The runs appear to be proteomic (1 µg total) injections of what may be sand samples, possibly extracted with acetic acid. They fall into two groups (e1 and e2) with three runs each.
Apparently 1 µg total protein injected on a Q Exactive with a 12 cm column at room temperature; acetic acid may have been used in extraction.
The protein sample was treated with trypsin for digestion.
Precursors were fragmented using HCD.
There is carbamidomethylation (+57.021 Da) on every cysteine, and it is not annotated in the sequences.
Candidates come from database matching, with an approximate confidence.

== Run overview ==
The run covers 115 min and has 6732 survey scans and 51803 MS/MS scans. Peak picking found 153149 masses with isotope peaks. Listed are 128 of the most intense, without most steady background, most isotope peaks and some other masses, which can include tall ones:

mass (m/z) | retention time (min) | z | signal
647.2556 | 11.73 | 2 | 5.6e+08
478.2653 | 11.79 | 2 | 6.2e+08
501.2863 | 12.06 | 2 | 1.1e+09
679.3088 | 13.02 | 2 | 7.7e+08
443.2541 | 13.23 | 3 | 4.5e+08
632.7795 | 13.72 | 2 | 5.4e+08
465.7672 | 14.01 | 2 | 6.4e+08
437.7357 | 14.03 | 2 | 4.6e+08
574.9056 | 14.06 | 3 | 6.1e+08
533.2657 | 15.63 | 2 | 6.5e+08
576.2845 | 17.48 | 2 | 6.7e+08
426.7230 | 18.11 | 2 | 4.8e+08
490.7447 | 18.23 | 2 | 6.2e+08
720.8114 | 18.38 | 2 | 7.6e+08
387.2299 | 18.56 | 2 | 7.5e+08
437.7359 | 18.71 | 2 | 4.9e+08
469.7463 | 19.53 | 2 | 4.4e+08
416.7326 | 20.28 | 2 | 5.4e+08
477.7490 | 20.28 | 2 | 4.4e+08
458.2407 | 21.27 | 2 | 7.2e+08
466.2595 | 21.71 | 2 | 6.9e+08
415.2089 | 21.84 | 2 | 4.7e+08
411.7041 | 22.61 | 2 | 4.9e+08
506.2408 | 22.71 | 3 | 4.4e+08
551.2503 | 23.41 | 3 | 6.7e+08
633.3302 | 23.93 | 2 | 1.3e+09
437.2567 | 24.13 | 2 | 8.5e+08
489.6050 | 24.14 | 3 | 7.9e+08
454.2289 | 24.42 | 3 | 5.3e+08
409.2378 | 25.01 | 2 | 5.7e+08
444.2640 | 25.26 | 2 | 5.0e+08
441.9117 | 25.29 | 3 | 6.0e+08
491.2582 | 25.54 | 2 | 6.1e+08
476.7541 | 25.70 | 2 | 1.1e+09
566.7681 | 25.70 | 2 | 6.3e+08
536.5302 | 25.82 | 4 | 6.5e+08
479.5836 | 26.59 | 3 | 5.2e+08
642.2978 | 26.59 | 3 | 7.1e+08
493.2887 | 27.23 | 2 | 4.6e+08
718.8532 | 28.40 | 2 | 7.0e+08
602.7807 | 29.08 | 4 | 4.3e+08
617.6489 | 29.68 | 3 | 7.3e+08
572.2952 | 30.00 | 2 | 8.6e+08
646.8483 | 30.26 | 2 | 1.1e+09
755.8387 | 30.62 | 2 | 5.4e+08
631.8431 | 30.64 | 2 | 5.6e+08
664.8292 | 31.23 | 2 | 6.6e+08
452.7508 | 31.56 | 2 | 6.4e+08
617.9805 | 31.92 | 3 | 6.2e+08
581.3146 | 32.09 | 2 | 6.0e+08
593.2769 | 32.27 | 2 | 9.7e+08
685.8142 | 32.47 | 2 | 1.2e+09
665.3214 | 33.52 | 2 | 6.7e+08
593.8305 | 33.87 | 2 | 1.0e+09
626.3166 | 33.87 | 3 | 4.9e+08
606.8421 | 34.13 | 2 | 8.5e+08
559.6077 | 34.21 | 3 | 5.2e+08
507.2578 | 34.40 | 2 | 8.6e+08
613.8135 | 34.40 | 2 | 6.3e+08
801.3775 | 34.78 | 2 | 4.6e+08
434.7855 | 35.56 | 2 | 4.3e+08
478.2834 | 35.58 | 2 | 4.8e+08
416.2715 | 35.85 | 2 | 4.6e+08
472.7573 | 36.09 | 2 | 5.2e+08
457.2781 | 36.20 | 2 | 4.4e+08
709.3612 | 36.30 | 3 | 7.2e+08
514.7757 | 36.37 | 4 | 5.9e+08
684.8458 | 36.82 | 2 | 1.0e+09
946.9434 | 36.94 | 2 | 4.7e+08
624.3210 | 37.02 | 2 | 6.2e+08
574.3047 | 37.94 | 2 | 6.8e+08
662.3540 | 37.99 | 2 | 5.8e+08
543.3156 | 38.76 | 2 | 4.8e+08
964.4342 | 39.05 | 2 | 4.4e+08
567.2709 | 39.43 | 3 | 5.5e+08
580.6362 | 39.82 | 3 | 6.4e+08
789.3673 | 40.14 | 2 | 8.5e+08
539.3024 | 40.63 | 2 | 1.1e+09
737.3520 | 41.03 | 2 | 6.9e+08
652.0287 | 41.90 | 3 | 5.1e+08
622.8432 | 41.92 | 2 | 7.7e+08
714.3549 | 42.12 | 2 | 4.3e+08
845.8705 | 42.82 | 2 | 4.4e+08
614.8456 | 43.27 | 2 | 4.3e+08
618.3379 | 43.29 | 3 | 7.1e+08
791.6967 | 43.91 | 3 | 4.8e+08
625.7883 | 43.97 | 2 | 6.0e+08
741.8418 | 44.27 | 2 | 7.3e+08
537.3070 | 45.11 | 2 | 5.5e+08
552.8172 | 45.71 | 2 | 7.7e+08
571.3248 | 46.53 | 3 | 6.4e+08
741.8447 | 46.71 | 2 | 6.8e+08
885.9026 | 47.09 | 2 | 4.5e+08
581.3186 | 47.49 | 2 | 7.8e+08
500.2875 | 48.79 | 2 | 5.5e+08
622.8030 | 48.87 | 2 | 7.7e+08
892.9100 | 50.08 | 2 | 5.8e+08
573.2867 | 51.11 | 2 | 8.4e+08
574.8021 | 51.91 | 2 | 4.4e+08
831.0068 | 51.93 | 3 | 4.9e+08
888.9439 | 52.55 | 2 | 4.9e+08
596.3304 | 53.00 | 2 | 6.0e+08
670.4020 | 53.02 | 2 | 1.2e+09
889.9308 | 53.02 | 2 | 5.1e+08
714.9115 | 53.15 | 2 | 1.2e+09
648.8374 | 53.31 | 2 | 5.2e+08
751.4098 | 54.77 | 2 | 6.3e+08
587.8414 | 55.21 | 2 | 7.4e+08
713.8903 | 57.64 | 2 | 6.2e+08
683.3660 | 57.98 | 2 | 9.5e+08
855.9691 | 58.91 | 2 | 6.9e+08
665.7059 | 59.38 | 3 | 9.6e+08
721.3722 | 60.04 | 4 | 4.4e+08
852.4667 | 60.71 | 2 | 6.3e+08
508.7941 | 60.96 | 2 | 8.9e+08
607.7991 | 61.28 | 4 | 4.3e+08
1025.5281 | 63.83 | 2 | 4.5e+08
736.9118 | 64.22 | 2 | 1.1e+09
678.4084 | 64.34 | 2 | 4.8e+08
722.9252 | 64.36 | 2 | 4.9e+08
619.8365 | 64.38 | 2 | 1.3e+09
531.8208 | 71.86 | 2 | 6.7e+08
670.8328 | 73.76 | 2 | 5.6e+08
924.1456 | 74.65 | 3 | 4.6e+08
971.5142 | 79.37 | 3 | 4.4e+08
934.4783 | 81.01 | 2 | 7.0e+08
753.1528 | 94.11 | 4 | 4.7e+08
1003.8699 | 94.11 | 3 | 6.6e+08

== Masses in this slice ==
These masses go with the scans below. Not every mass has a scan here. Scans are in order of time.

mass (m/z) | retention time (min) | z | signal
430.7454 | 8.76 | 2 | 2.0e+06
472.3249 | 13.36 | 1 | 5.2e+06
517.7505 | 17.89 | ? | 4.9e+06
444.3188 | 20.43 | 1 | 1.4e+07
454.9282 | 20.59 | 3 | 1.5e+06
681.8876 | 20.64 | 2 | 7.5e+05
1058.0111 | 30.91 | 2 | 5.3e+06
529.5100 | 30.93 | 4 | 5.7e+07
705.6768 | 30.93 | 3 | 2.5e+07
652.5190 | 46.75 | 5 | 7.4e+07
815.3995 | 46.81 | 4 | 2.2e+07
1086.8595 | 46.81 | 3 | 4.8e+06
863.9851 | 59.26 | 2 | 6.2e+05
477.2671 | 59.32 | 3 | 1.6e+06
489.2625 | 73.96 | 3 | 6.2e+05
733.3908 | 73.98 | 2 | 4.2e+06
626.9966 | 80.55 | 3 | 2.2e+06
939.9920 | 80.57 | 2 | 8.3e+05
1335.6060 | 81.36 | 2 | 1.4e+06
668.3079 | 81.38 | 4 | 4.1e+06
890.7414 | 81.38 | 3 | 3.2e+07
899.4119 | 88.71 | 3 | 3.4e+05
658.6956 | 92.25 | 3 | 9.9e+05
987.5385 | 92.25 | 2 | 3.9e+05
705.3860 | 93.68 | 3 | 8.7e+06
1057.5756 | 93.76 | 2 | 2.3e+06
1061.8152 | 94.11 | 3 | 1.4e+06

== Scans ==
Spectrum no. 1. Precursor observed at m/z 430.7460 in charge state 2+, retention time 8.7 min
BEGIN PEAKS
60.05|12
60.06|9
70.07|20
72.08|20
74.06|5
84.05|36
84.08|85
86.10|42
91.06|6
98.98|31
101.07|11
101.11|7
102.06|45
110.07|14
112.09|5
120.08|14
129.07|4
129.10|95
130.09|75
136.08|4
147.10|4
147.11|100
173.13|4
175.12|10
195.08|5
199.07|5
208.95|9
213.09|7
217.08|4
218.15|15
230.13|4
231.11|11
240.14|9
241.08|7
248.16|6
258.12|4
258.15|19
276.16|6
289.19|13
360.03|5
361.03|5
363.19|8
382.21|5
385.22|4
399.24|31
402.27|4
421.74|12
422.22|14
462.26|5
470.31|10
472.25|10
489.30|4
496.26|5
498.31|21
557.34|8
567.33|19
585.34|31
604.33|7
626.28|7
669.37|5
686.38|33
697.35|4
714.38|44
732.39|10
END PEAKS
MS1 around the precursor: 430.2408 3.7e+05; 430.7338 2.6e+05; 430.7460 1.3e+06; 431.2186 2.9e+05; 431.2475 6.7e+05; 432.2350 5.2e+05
Candidates:
1. RLEVSEK | 95%
Fragment matches: [(60.05, "imm. S"), (72.08, "imm. V"), (84.05, "imm. E-H2O"), (84.08, "imm. K-NH3"), (86.10, "imm. L/I"), (101.11, "imm. K"), (102.06, "imm. E"), (112.09, "imm. R-NH3"), (129.10, "y1-H2O"), (130.09, "y1-NH3"), (147.11, "y1"), (199.07, "SE-H2O internal"), (217.08, "SE internal"), (258.15, "y2-H2O"), (276.16, "y2"), (363.19, "y3"), (382.21, "b3-NH3"), (399.24, "b3"), (421.74, "precursor-H2O^2+"), (462.26, "y4"), (470.31, "a4"), (498.31, "b4"), (557.34, "a5"), (567.33, "b5-H2O"), (585.34, "b5"), (686.38, "a6"), (697.35, "b6-NH3"), (714.38, "b6")]

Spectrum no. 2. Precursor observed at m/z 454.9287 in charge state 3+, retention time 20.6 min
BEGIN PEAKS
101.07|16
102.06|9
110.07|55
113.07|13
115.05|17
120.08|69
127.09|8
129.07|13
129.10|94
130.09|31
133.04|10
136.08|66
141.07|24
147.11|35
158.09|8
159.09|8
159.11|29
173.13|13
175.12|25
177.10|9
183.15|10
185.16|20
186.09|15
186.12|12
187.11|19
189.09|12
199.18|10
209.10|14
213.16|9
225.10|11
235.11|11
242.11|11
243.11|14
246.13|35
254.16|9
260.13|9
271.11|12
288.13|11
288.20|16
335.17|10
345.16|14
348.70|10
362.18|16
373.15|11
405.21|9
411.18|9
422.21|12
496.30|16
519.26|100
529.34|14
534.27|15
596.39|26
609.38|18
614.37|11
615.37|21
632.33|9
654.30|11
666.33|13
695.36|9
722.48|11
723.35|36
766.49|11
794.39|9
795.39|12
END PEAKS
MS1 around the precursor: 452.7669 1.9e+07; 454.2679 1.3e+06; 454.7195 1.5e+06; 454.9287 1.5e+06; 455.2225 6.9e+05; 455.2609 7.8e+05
Candidates:
1. CIHSVGLPRPVK | 90%
Fragment matches: [(110.07, "imm. H"), (129.10, "y1-H2O"), (130.09, "y1-NH3"), (133.04, "a1"), (147.11, "y1"), (246.13, "a2"), (411.18, "b3"), (596.39, "y5"), (654.30, "b6"), (766.49, "y7")]
Another precursor seems to contribute: GGAGFPSGMK, 2+, precursor 454.72. Ions: b2 115.05, b3 186.09, b4 243.11, y3 335.17, y4 422.21, y5 519.26, y6 666.33, y7 723.35, y8 794.39

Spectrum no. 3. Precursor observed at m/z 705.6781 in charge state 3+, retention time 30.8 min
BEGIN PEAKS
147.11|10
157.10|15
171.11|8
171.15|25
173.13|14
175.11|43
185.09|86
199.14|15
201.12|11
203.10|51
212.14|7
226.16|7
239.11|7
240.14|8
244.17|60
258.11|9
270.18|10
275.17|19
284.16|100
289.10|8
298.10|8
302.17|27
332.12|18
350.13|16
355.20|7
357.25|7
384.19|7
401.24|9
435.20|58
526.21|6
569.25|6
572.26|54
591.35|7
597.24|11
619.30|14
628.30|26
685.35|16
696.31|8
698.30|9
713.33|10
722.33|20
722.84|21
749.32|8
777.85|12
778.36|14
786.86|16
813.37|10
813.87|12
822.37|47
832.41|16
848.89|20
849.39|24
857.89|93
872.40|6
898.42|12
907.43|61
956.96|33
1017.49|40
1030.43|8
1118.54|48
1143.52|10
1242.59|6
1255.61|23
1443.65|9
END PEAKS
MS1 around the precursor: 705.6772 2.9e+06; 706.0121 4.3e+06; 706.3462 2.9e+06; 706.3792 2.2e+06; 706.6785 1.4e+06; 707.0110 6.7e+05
Candidates:
1. TTVVAAEGMHTGQFIHCGAK | 99%
Fragment matches: [(147.11, "y1"), (171.11, "VA internal"), (171.15, "VV-CO internal"), (175.11, "a2"), (185.09, "b2-H2O"), (199.14, "VV internal"), (201.12, "y2-NH3"), (203.10, "b2"), (239.11, "HT internal"), (258.11, "AEG internal"), (270.18, "VVA internal"), (275.17, "y3"), (284.16, "b3-H2O"), (289.10, "CGA internal"), (298.10, "HC internal"), (302.17, "b3"), (401.24, "b4"), (435.20, "y4"), (572.26, "y5"), (619.30, "y11-H2O^2+"), (628.30, "y11^2+"), (685.35, "y6"), (713.33, "y13-H2O^2+"), (722.33, "y13^2+"), (722.84, "y13^2+ isotope"), (777.85, "y14-H2O^2+"), (778.36, "y14-H2O^2+ isotope"), (786.86, "y14^2+"), (813.37, "y15-H2O^2+"), (813.87, "y15-NH3^2+"), (822.37, "y15^2+"), (832.41, "y7"), (848.89, "y16-H2O^2+"), (849.39, "y16-H2O^2+ isotope"), (857.89, "y16^2+"), (898.42, "y17-H2O^2+"), (907.43, "y17^2+"), (956.96, "y18^2+"), (1017.49, "y9"), (1118.54, "y10"), (1255.61, "y11")]

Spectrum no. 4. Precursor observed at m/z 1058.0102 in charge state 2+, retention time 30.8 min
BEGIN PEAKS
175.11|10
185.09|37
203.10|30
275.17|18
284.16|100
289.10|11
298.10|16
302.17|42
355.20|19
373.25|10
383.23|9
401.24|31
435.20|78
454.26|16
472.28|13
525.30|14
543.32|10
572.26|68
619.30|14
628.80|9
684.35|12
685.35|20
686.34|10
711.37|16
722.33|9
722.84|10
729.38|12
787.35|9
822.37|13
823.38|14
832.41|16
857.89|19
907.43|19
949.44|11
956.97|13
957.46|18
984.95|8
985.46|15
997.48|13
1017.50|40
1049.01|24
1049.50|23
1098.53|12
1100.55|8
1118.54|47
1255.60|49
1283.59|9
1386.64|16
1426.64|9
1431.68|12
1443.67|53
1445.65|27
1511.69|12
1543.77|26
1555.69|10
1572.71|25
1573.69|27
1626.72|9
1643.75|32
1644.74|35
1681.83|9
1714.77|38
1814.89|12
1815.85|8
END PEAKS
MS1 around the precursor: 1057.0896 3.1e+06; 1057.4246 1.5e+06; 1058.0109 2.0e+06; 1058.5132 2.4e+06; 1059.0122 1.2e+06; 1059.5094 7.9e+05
Same neutral mass as scan 3, in a different charge state and at about the same time. The peaks in common include that scan's y9, y10, y11, y13^2+, y15^2+, y16^2+, y17^2+ and y18^2+.
Candidates:
1. TTVVAAEGMHTGQFIHCGAK | 99%
Fragment matches: [(175.11, "a2"), (185.09, "b2-H2O"), (203.10, "b2"), (275.17, "y3"), (284.16, "b3-H2O"), (289.10, "CGA internal"), (298.10, "HC internal"), (302.17, "b3"), (373.25, "a4"), (383.23, "b4-H2O"), (401.24, "b4"), (435.20, "y4"), (454.26, "b5-H2O"), (472.28, "b5"), (525.30, "b6-H2O"), (543.32, "b6"), (572.26, "y5"), (619.30, "y11-H2O^2+"), (685.35, "y6"), (711.37, "b8-H2O"), (722.33, "y13^2+"), (722.84, "y13^2+ isotope"), (729.38, "b8"), (822.37, "y15^2+"), (832.41, "y7"), (857.89, "y16^2+"), (907.43, "y17^2+"), (949.44, "b18^2+"), (956.97, "y18^2+"), (957.46, "y18^2+ isotope"), (984.95, "b19^2+"), (997.48, "b10"), (1017.50, "y9"), (1049.01, "precursor-H2O^2+"), (1049.50, "precursor-NH3^2+"), (1098.53, "b11"), (1118.54, "y10"), (1255.60, "y11"), (1386.64, "y12"), (1426.64, "y13-NH3"), (1443.67, "y13"), (1543.77, "b15"), (1555.69, "y14-NH3"), (1572.71, "y14"), (1626.72, "y15-NH3"), (1643.75, "y15"), (1644.74, "y15 isotope"), (1714.77, "y16")]

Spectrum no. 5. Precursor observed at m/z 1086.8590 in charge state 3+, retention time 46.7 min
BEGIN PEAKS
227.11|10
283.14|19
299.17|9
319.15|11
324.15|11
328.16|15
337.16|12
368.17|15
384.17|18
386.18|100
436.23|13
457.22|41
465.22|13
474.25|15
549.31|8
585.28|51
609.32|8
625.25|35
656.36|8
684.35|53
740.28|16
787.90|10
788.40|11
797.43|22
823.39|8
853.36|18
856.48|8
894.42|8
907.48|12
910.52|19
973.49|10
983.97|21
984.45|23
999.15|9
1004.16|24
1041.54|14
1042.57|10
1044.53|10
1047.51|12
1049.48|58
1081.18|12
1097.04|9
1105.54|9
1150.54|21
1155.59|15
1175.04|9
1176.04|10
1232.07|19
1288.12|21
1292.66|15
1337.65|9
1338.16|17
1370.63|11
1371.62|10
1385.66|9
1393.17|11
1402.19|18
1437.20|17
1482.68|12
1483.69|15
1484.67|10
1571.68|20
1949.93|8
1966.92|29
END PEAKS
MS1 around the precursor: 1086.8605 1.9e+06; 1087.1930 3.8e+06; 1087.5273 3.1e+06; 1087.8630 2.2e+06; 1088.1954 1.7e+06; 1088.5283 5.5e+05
Candidates:
1. TFHAQVIIMNHPGQISNGYTPVLDCHTAH | 99%
Fragment matches: [(227.11, "y2"), (283.14, "PGQ internal"), (299.17, "AQV internal"), (328.16, "y3"), (337.16, "HAQ internal"), (368.17, "b3-H2O"), (386.18, "b3"), (436.23, "HAQV internal"), (457.22, "b4"), (465.22, "y4"), (585.28, "b5"), (625.25, "y5"), (684.35, "b6"), (740.28, "y6"), (787.90, "b14^2+"), (788.40, "b14^2+ isotope"), (797.43, "b7"), (853.36, "y7"), (910.52, "b8"), (973.49, "b18^2+"), (983.97, "y18^2+"), (1049.48, "y9"), (1081.18, "precursor-NH3^3+"), (1097.04, "b20-NH3^2+"), (1105.54, "b20^2+"), (1150.54, "y10"), (1155.59, "b10"), (1175.04, "y21^2+"), (1288.12, "y23^2+"), (1292.66, "b11"), (1337.65, "y24^2+"), (1338.16, "y24^2+ isotope"), (1370.63, "y12"), (1393.17, "y25-NH3^2+"), (1437.20, "y26^2+"), (1484.67, "y13"), (1571.68, "y14"), (1966.92, "y18")]

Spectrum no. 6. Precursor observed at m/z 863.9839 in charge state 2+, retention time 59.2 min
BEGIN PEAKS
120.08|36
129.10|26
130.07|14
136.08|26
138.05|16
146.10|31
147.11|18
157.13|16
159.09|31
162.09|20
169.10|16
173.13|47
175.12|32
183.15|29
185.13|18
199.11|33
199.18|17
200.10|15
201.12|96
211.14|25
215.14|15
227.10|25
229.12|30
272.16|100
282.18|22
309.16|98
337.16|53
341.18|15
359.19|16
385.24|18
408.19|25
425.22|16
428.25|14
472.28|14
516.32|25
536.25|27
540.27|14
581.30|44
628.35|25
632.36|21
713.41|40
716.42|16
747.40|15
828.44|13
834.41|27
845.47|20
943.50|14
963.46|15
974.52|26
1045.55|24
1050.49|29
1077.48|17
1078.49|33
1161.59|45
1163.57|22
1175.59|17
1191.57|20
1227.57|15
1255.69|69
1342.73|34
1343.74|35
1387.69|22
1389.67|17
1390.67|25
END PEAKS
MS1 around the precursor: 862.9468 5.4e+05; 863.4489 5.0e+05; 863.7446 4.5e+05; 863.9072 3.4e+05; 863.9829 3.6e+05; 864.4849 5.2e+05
Candidates:
1. SLALSPLAEESIAQGIK | 99%
Fragment matches: [(129.10, "y1-H2O"), (147.11, "y1"), (173.13, "a2"), (201.12, "b2"), (272.16, "b3"), (282.18, "PLA internal"), (385.24, "b4"), (428.25, "y4-NH3"), (472.28, "b5"), (516.32, "y5"), (540.27, "PLAEE internal"), (628.35, "y12^2+"), (828.44, "y8-NH3"), (845.47, "y8"), (974.52, "y9"), (1045.55, "y10"), (1255.69, "y12"), (1342.73, "y13"), (1343.74, "y13 isotope")]

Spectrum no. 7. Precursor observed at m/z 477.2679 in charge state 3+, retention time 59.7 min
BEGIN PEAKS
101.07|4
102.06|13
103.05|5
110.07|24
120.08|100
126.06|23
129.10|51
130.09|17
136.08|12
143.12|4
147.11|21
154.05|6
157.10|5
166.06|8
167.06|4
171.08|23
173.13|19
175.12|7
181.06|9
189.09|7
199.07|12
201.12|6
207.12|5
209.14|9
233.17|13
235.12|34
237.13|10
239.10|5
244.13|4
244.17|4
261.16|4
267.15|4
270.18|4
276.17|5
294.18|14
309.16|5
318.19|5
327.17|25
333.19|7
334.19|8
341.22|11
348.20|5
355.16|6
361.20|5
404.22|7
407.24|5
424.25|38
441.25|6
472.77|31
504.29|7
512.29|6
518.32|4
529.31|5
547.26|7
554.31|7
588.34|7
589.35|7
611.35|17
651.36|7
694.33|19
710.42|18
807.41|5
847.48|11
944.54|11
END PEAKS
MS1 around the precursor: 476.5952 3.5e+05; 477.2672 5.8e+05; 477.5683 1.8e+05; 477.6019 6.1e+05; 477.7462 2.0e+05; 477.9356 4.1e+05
Candidates:
1. ESGVLPHVVAFFK | 99%
Fragment matches: [(102.06, "a1"), (110.07, "imm. H"), (120.08, "imm. F"), (129.10, "y1-H2O"), (130.09, "y1-NH3"), (147.11, "y1"), (157.10, "GV internal"), (189.09, "a2"), (199.07, "b2-H2O"), (207.12, "PH-CO internal"), (209.14, "HV-CO internal"), (235.12, "PH internal"), (237.13, "HV internal"), (244.13, "SGV internal"), (270.18, "GVL internal"), (276.17, "y2-H2O"), (294.18, "y2"), (334.19, "PHV internal"), (348.20, "LPH internal"), (355.16, "b4-H2O"), (407.24, "HVVA internal"), (424.25, "y7^2+"), (441.25, "y3"), (472.77, "y8^2+"), (504.29, "PHVVA internal"), (512.29, "y4"), (529.31, "y9^2+"), (611.35, "y5"), (651.36, "PHVVAF internal"), (710.42, "y6"), (847.48, "y7"), (944.54, "y8")]

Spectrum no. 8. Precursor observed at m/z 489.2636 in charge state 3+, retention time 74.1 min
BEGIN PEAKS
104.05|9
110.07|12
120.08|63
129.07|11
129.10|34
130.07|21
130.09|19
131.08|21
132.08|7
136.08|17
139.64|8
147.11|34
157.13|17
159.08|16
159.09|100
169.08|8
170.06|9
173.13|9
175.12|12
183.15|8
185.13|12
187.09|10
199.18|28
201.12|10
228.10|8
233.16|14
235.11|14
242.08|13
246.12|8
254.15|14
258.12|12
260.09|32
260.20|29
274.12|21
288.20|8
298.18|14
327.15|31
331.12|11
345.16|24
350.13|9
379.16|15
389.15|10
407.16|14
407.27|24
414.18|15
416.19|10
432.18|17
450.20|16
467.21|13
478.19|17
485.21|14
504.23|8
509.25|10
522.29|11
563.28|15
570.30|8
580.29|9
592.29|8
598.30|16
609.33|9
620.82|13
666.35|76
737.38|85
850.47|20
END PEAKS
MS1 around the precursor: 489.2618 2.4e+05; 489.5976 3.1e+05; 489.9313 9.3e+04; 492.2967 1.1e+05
Candidates:
1. ASWASILAGSDFIK | 99%
Fragment matches: [(120.08, "imm. F"), (129.07, "AG internal"), (129.10, "y1-H2O"), (130.09, "y1-NH3"), (131.08, "a2"), (147.11, "y1"), (157.13, "LA-CO internal"), (159.08, "b2"), (159.09, "imm. W"), (173.13, "SI-CO internal"), (185.13, "LA internal"), (201.12, "SI internal"), (242.08, "GSD-H2O internal"), (246.12, "SW-CO internal"), (258.12, "WA internal"), (260.09, "GSD internal"), (260.20, "y2"), (274.12, "SW internal"), (327.15, "b3-H2O"), (331.12, "AGSD internal"), (345.16, "b3"), (350.13, "SDF internal"), (407.16, "GSDF internal"), (407.27, "y3"), (485.21, "b5-H2O"), (522.29, "y4"), (598.30, "b6-H2O"), (609.33, "y5"), (666.35, "y6"), (737.38, "y7"), (850.47, "y8")]

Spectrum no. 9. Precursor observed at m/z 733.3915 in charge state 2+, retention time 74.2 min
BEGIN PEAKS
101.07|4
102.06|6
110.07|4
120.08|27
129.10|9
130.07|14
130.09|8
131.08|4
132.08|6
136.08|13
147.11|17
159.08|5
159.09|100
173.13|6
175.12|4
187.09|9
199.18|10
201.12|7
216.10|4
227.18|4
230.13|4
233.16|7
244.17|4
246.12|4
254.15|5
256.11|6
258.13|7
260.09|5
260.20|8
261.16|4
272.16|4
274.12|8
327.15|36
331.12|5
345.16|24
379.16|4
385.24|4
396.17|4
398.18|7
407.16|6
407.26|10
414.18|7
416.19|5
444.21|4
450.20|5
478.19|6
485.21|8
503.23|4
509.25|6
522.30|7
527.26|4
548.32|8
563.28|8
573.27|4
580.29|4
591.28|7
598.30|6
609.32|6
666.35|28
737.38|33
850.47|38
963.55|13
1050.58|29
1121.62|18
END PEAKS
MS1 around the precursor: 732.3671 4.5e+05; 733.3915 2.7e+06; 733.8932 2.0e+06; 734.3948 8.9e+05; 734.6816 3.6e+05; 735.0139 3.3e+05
The same neutral mass as scan 8, in a different charge state and at about the same time. The peaks in common include scan 8's y1, y2, y3, y4, y5, y6, y7 and y8.
Candidates:
1. ASWASILAGSDFIK | 99%
Fragment matches: [(120.08, "imm. F"), (129.10, "y1-H2O"), (130.09, "y1-NH3"), (131.08, "a2"), (147.11, "y1"), (159.08, "b2"), (159.09, "imm. W"), (173.13, "SI-CO internal"), (199.18, "IL-CO internal"), (201.12, "SI internal"), (216.10, "AGS internal"), (227.18, "IL internal"), (230.13, "WA-CO internal"), (233.16, "FI-CO internal"), (246.12, "SW-CO internal"), (254.15, "ASI-H2O internal"), (256.11, "SW-H2O internal"), (258.13, "WA internal"), (260.09, "GSD internal"), (260.20, "y2"), (261.16, "FI internal"), (272.16, "ASI internal"), (274.12, "SW internal"), (327.15, "b3-H2O"), (331.12, "AGSD internal"), (345.16, "b3"), (385.24, "ASIL internal"), (398.18, "b4-H2O"), (407.16, "GSDF internal"), (407.26, "y3"), (416.19, "b4"), (485.21, "b5-H2O"), (503.23, "b5"), (522.30, "y4"), (598.30, "b6-H2O"), (609.32, "y5"), (666.35, "y6"), (737.38, "y7"), (850.47, "y8"), (963.55, "y9"), (1050.58, "y10"), (1121.62, "y11")]

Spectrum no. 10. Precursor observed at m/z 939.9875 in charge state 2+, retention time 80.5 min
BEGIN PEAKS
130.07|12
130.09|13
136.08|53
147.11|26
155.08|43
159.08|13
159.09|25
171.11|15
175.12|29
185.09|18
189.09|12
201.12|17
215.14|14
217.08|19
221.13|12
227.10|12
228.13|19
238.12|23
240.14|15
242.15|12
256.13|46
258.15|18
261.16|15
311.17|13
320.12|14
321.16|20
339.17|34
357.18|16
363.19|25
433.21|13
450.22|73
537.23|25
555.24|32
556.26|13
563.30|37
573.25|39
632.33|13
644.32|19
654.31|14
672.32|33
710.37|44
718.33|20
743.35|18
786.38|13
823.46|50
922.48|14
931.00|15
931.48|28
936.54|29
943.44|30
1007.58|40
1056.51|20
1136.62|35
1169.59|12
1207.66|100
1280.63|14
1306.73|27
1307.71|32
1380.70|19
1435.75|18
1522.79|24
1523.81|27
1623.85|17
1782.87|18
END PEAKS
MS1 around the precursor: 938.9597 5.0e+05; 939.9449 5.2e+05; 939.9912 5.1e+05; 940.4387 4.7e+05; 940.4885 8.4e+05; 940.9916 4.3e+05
Candidates:
1. PGTTSEVAEAILFLSSEK | 99%
Fragment matches: [(130.09, "y1-NH3"), (147.11, "y1"), (155.08, "b2"), (159.08, "GT internal"), (171.11, "VA internal"), (189.09, "TS internal"), (201.12, "LS internal"), (217.08, "SE internal"), (228.13, "a3"), (238.12, "b3-H2O"), (256.13, "b3"), (258.15, "y2-H2O"), (261.16, "LF internal"), (339.17, "b4-H2O"), (357.18, "b4"), (363.19, "y3"), (450.22, "y4"), (555.24, "b6-H2O"), (563.30, "y5"), (573.25, "b6"), (644.32, "a7"), (654.31, "b7-H2O"), (672.32, "b7"), (710.37, "y6"), (743.35, "b8"), (823.46, "y7"), (931.00, "precursor-H2O^2+"), (931.48, "precursor-NH3^2+"), (936.54, "y8"), (943.44, "b10"), (1007.58, "y9"), (1056.51, "b11"), (1136.62, "y10"), (1169.59, "b12"), (1207.66, "y11"), (1306.73, "y12"), (1435.75, "y13"), (1522.79, "y14"), (1623.85, "y15")]

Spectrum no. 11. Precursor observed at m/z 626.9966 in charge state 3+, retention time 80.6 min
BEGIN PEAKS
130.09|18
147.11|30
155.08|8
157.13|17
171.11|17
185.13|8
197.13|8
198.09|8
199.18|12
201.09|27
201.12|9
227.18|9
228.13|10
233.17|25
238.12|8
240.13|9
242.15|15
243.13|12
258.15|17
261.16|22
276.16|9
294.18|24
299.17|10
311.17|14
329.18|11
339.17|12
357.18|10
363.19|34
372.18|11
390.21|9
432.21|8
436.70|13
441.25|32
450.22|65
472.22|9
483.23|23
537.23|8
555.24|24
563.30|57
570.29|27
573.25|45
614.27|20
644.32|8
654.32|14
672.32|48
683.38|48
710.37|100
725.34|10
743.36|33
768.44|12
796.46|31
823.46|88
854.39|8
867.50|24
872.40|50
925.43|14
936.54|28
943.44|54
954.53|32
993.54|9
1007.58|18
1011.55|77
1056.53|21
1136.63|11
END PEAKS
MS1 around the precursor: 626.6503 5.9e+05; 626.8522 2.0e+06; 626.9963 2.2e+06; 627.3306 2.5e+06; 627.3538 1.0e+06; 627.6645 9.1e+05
The same neutral mass as scan 10, at another charge and at about the same time. The peaks in common include scan 10's y3, y4, y5, y6, y7, y8, y9 and y10.
Candidates:
1. PGTTSEVAEAILFLSSEK | 99%
Fragment matches: [(130.09, "y1-NH3"), (147.11, "y1"), (155.08, "b2"), (157.13, "AI-CO internal"), (171.11, "VA internal"), (185.13, "AI internal"), (199.18, "IL-CO internal"), (201.09, "AE internal"), (201.12, "LS internal"), (227.18, "IL internal"), (228.13, "a3"), (233.17, "LF-CO internal"), (238.12, "b3-H2O"), (258.15, "y2-H2O"), (261.16, "LF internal"), (276.16, "y2"), (329.18, "a4"), (339.17, "b4-H2O"), (357.18, "b4"), (363.19, "y3"), (432.21, "y4-H2O"), (450.22, "y4"), (555.24, "b6-H2O"), (563.30, "y5"), (573.25, "b6"), (654.32, "b7-H2O"), (672.32, "b7"), (710.37, "y6"), (725.34, "b8-H2O"), (743.36, "b8"), (823.46, "y7"), (854.39, "b9-H2O"), (872.40, "b9"), (925.43, "b10-H2O"), (936.54, "y8"), (943.44, "b10"), (1007.58, "y9"), (1056.53, "b11"), (1136.63, "y10")]

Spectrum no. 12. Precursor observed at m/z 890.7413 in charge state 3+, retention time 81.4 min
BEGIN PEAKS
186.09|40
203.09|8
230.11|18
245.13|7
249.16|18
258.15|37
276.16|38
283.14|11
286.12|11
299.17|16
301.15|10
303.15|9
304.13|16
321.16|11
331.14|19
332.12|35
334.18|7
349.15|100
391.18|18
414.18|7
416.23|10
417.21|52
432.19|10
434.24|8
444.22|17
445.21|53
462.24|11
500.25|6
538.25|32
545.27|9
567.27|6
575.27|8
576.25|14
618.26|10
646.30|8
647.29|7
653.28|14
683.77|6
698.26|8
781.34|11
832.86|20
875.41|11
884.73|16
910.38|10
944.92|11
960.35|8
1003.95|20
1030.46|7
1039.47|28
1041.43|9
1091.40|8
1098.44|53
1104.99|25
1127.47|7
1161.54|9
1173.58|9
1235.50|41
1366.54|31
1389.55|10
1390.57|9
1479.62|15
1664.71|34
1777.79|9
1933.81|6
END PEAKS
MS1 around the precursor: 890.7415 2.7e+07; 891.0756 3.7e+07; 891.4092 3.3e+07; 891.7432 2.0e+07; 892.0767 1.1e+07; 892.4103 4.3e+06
Candidates:
1. QGYIMATQIGQIMHGMEQDFDEK | 99%
Fragment matches: [(186.09, "b2"), (203.09, "MA internal"), (230.11, "TQ internal"), (245.13, "IM internal"), (258.15, "y2-H2O"), (276.16, "y2"), (283.14, "ATQ-H2O internal"), (299.17, "QIG internal"), (301.15, "ATQ internal"), (321.16, "a3"), (331.14, "b3-H2O"), (332.12, "b3-NH3"), (334.18, "GYI internal"), (349.15, "b3"), (391.18, "y3"), (432.19, "MATQ internal"), (434.24, "a4"), (444.22, "b4-H2O"), (445.21, "b4-NH3"), (462.24, "b4"), (538.25, "y4"), (575.27, "b5-H2O"), (576.25, "b5-NH3"), (618.26, "y10^2+"), (646.30, "b6-H2O"), (647.29, "b6-NH3"), (653.28, "y5"), (683.77, "y11^2+"), (781.34, "y6"), (832.86, "y14^2+"), (875.41, "b8-H2O"), (884.73, "precursor-H2O^3+"), (910.38, "y7"), (944.92, "y16-NH3^2+"), (1003.95, "y17^2+"), (1030.46, "y18-H2O^2+"), (1039.47, "y18^2+"), (1098.44, "y9"), (1104.99, "y19^2+"), (1161.54, "y20^2+"), (1173.58, "b11-H2O"), (1235.50, "y10"), (1366.54, "y11"), (1479.62, "y12"), (1664.71, "y14"), (1777.79, "y15")]

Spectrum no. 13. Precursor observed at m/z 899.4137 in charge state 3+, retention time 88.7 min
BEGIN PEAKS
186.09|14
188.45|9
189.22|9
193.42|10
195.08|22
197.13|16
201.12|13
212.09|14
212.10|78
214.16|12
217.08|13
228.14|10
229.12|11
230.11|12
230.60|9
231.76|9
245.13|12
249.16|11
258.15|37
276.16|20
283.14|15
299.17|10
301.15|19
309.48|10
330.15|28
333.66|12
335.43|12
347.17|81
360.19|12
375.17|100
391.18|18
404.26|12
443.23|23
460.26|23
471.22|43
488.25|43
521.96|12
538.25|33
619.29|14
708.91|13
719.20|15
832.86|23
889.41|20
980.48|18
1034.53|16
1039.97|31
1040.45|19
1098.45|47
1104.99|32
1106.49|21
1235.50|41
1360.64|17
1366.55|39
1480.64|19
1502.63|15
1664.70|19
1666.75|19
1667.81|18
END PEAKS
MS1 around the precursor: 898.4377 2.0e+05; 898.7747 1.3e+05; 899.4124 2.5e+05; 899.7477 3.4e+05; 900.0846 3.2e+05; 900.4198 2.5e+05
Compared with scan 12, the neutral mass is about 26.02 Da heavier. Shared peaks include that scan's y3, y4, y9, y10, y11, y14, y14^2+ and y19^2+. Moved by the same mass: scan 12's b2 to 212.10, b3 to 375.17, b4 to 488.25.
Candidates:
1. [+26.0157]-QGYIMATQIGQIMHGMEQDFDEK | 90%
Fragment matches: [(186.09, "GQ internal"), (195.08, "b2-NH3"), (212.10, "b2"), (230.11, "TQ internal"), (245.13, "IM internal"), (258.15, "y2-H2O"), (276.16, "y2"), (283.14, "ATQ-H2O internal"), (299.17, "QIG internal"), (301.15, "ATQ internal"), (347.17, "a3"), (375.17, "b3"), (391.18, "y3"), (460.26, "a4"), (471.22, "b4-NH3"), (488.25, "b4"), (538.25, "y4"), (619.29, "b5"), (832.86, "y14^2+"), (889.41, "y15^2+"), (1098.45, "y9"), (1104.99, "y19^2+"), (1235.50, "y10"), (1366.55, "y11"), (1664.70, "y14")]

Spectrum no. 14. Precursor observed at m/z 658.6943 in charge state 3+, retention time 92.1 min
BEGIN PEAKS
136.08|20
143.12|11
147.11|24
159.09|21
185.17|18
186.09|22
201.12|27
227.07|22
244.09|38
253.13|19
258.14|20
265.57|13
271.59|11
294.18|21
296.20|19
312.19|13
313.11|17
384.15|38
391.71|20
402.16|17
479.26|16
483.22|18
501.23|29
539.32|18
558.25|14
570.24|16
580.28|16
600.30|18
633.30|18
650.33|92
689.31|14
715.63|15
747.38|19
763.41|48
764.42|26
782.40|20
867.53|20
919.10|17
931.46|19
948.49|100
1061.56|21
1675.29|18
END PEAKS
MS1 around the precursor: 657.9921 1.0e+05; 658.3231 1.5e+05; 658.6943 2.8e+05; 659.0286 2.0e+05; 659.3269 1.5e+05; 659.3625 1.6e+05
Candidates:
1. DQSAVVLSLLGQLGNNAFK | 99%
Fragment matches: [(147.11, "y1"), (186.09, "GQ internal"), (201.12, "LS internal"), (227.07, "b2-NH3"), (244.09, "b2"), (258.14, "SAV internal"), (294.18, "y2"), (313.11, "b3-H2O"), (384.15, "b4-H2O"), (402.16, "b4"), (479.26, "y4"), (483.22, "b5-H2O"), (501.23, "b5"), (600.30, "b6"), (633.30, "y6-NH3"), (650.33, "y6"), (763.41, "y7"), (782.40, "b8-H2O"), (931.46, "y9-NH3"), (948.49, "y9"), (1061.56, "y10")]

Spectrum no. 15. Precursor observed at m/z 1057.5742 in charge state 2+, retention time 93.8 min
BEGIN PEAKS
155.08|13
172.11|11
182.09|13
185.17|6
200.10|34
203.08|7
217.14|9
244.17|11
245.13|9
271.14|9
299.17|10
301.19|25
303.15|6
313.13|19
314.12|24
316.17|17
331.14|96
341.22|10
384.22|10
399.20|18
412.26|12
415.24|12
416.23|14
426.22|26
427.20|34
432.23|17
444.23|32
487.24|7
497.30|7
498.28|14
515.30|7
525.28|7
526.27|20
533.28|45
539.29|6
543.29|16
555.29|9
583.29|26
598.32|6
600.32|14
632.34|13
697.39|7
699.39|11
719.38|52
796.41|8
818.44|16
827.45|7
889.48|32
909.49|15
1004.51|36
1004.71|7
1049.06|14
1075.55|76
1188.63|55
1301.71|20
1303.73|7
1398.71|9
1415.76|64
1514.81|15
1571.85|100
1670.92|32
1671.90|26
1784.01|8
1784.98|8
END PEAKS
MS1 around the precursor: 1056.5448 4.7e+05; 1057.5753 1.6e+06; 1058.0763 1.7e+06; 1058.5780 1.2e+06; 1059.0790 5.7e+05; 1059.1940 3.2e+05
Candidates:
1. QAMLVGVNLLADAVSVTMGPK | 99%
Fragment matches: [(155.08, "GP internal"), (172.11, "a2"), (182.09, "b2-H2O"), (200.10, "b2"), (203.08, "AM internal"), (217.14, "ML-CO internal"), (244.17, "y2"), (245.13, "ML internal"), (271.14, "GVN internal"), (301.19, "y3"), (303.15, "a3"), (313.13, "b3-H2O"), (314.12, "b3-NH3"), (316.17, "AML internal"), (331.14, "b3"), (341.22, "NLL internal"), (384.22, "GVNL internal"), (412.26, "NLLA internal"), (415.24, "AMLV internal"), (416.23, "a4"), (426.22, "b4-H2O"), (427.20, "b4-NH3"), (432.23, "y4"), (444.23, "b4"), (515.30, "a5"), (525.28, "b5-H2O"), (526.27, "b5-NH3"), (533.28, "y5"), (543.29, "b5"), (583.29, "b6-NH3"), (600.32, "b6"), (632.34, "y6"), (699.39, "b7"), (719.38, "y7"), (796.41, "b8-NH3"), (818.44, "y8"), (827.45, "y17-NH3^2+"), (889.48, "y9"), (909.49, "b9-NH3"), (1004.51, "y10"), (1049.06, "precursor-NH3^2+"), (1075.55, "y11"), (1188.63, "y12"), (1301.71, "y13"), (1415.76, "y14"), (1571.85, "y16"), (1670.92, "y17"), (1784.01, "y18")]

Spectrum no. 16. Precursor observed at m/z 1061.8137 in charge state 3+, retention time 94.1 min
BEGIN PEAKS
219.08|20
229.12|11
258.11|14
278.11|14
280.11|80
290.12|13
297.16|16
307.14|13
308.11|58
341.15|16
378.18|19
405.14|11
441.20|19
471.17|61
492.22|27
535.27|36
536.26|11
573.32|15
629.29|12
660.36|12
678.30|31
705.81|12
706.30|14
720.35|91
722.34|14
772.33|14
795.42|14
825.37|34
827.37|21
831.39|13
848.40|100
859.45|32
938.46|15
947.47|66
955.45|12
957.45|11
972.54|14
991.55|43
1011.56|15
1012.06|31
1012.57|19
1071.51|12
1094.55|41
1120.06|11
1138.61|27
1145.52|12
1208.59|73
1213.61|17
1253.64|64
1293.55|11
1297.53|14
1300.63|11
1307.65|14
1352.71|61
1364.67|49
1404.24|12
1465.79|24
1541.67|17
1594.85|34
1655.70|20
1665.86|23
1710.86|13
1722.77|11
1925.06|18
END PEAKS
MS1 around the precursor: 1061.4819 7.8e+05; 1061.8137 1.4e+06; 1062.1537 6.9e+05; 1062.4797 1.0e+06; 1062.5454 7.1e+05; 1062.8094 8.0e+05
Candidates:
1. CFYLAQDFHDLMNYGVNFVQGQSCLR via the M+1 peak | 85%
2. CFYLAQDFHDLMN[+0.9840]YGVNFVQGQSCLR | 10%
Fragment matches for the first candidate: [(229.12, "DL internal"), (278.11, "NY internal"), (280.11, "a2"), (308.11, "b2"), (471.17, "b3"), (535.27, "y4"), (705.81, "b11^2+"), (720.35, "y6"), (831.39, "y7-NH3"), (848.40, "y7"), (947.47, "y8"), (1094.55, "y9"), (1208.59, "y10"), (1297.53, "b10"), (1307.65, "y11"), (1364.67, "y12"), (1541.67, "b12"), (1655.70, "b13")]

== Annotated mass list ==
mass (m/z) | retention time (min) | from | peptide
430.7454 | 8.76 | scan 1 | RLEVSEK
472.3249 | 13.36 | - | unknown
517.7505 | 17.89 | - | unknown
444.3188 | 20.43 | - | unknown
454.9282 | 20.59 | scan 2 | CIHSVGLPRPVK
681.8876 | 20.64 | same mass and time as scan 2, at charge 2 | CIHSVGLPRPVK
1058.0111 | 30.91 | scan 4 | TTVVAAEGMHTGQFIHCGAK
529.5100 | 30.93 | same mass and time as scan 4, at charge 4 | TTVVAAEGMHTGQFIHCGAK
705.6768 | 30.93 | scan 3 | TTVVAAEGMHTGQFIHCGAK
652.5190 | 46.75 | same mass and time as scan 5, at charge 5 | TFHAQVIIMNHPGQISNGYTPVLDCHTAH
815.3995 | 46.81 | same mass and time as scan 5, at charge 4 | TFHAQVIIMNHPGQISNGYTPVLDCHTAH
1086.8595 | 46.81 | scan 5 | TFHAQVIIMNHPGQISNGYTPVLDCHTAH
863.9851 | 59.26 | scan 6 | SLALSPLAEESIAQGIK
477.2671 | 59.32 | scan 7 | ESGVLPHVVAFFK
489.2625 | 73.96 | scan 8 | ASWASILAGSDFIK
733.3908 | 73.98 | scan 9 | ASWASILAGSDFIK
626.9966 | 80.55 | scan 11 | PGTTSEVAEAILFLSSEK
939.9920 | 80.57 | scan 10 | PGTTSEVAEAILFLSSEK
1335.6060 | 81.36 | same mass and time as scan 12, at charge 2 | QGYIMATQIGQIMHGMEQDFDEK
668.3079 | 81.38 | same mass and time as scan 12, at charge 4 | QGYIMATQIGQIMHGMEQDFDEK
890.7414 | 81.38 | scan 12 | QGYIMATQIGQIMHGMEQDFDEK
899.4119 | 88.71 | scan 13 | [+26.0157]-QGYIMATQIGQIMHGMEQDFDEK
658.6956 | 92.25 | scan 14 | DQSAVVLSLLGQLGNNAFK
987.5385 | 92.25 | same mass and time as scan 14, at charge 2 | DQSAVVLSLLGQLGNNAFK
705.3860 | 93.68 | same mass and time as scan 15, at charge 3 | QAMLVGVNLLADAVSVTMGPK
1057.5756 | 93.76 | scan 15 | QAMLVGVNLLADAVSVTMGPK
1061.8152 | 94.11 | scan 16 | CFYLAQDFHDLMNYGVNFVQGQSCLR via the M+1 peak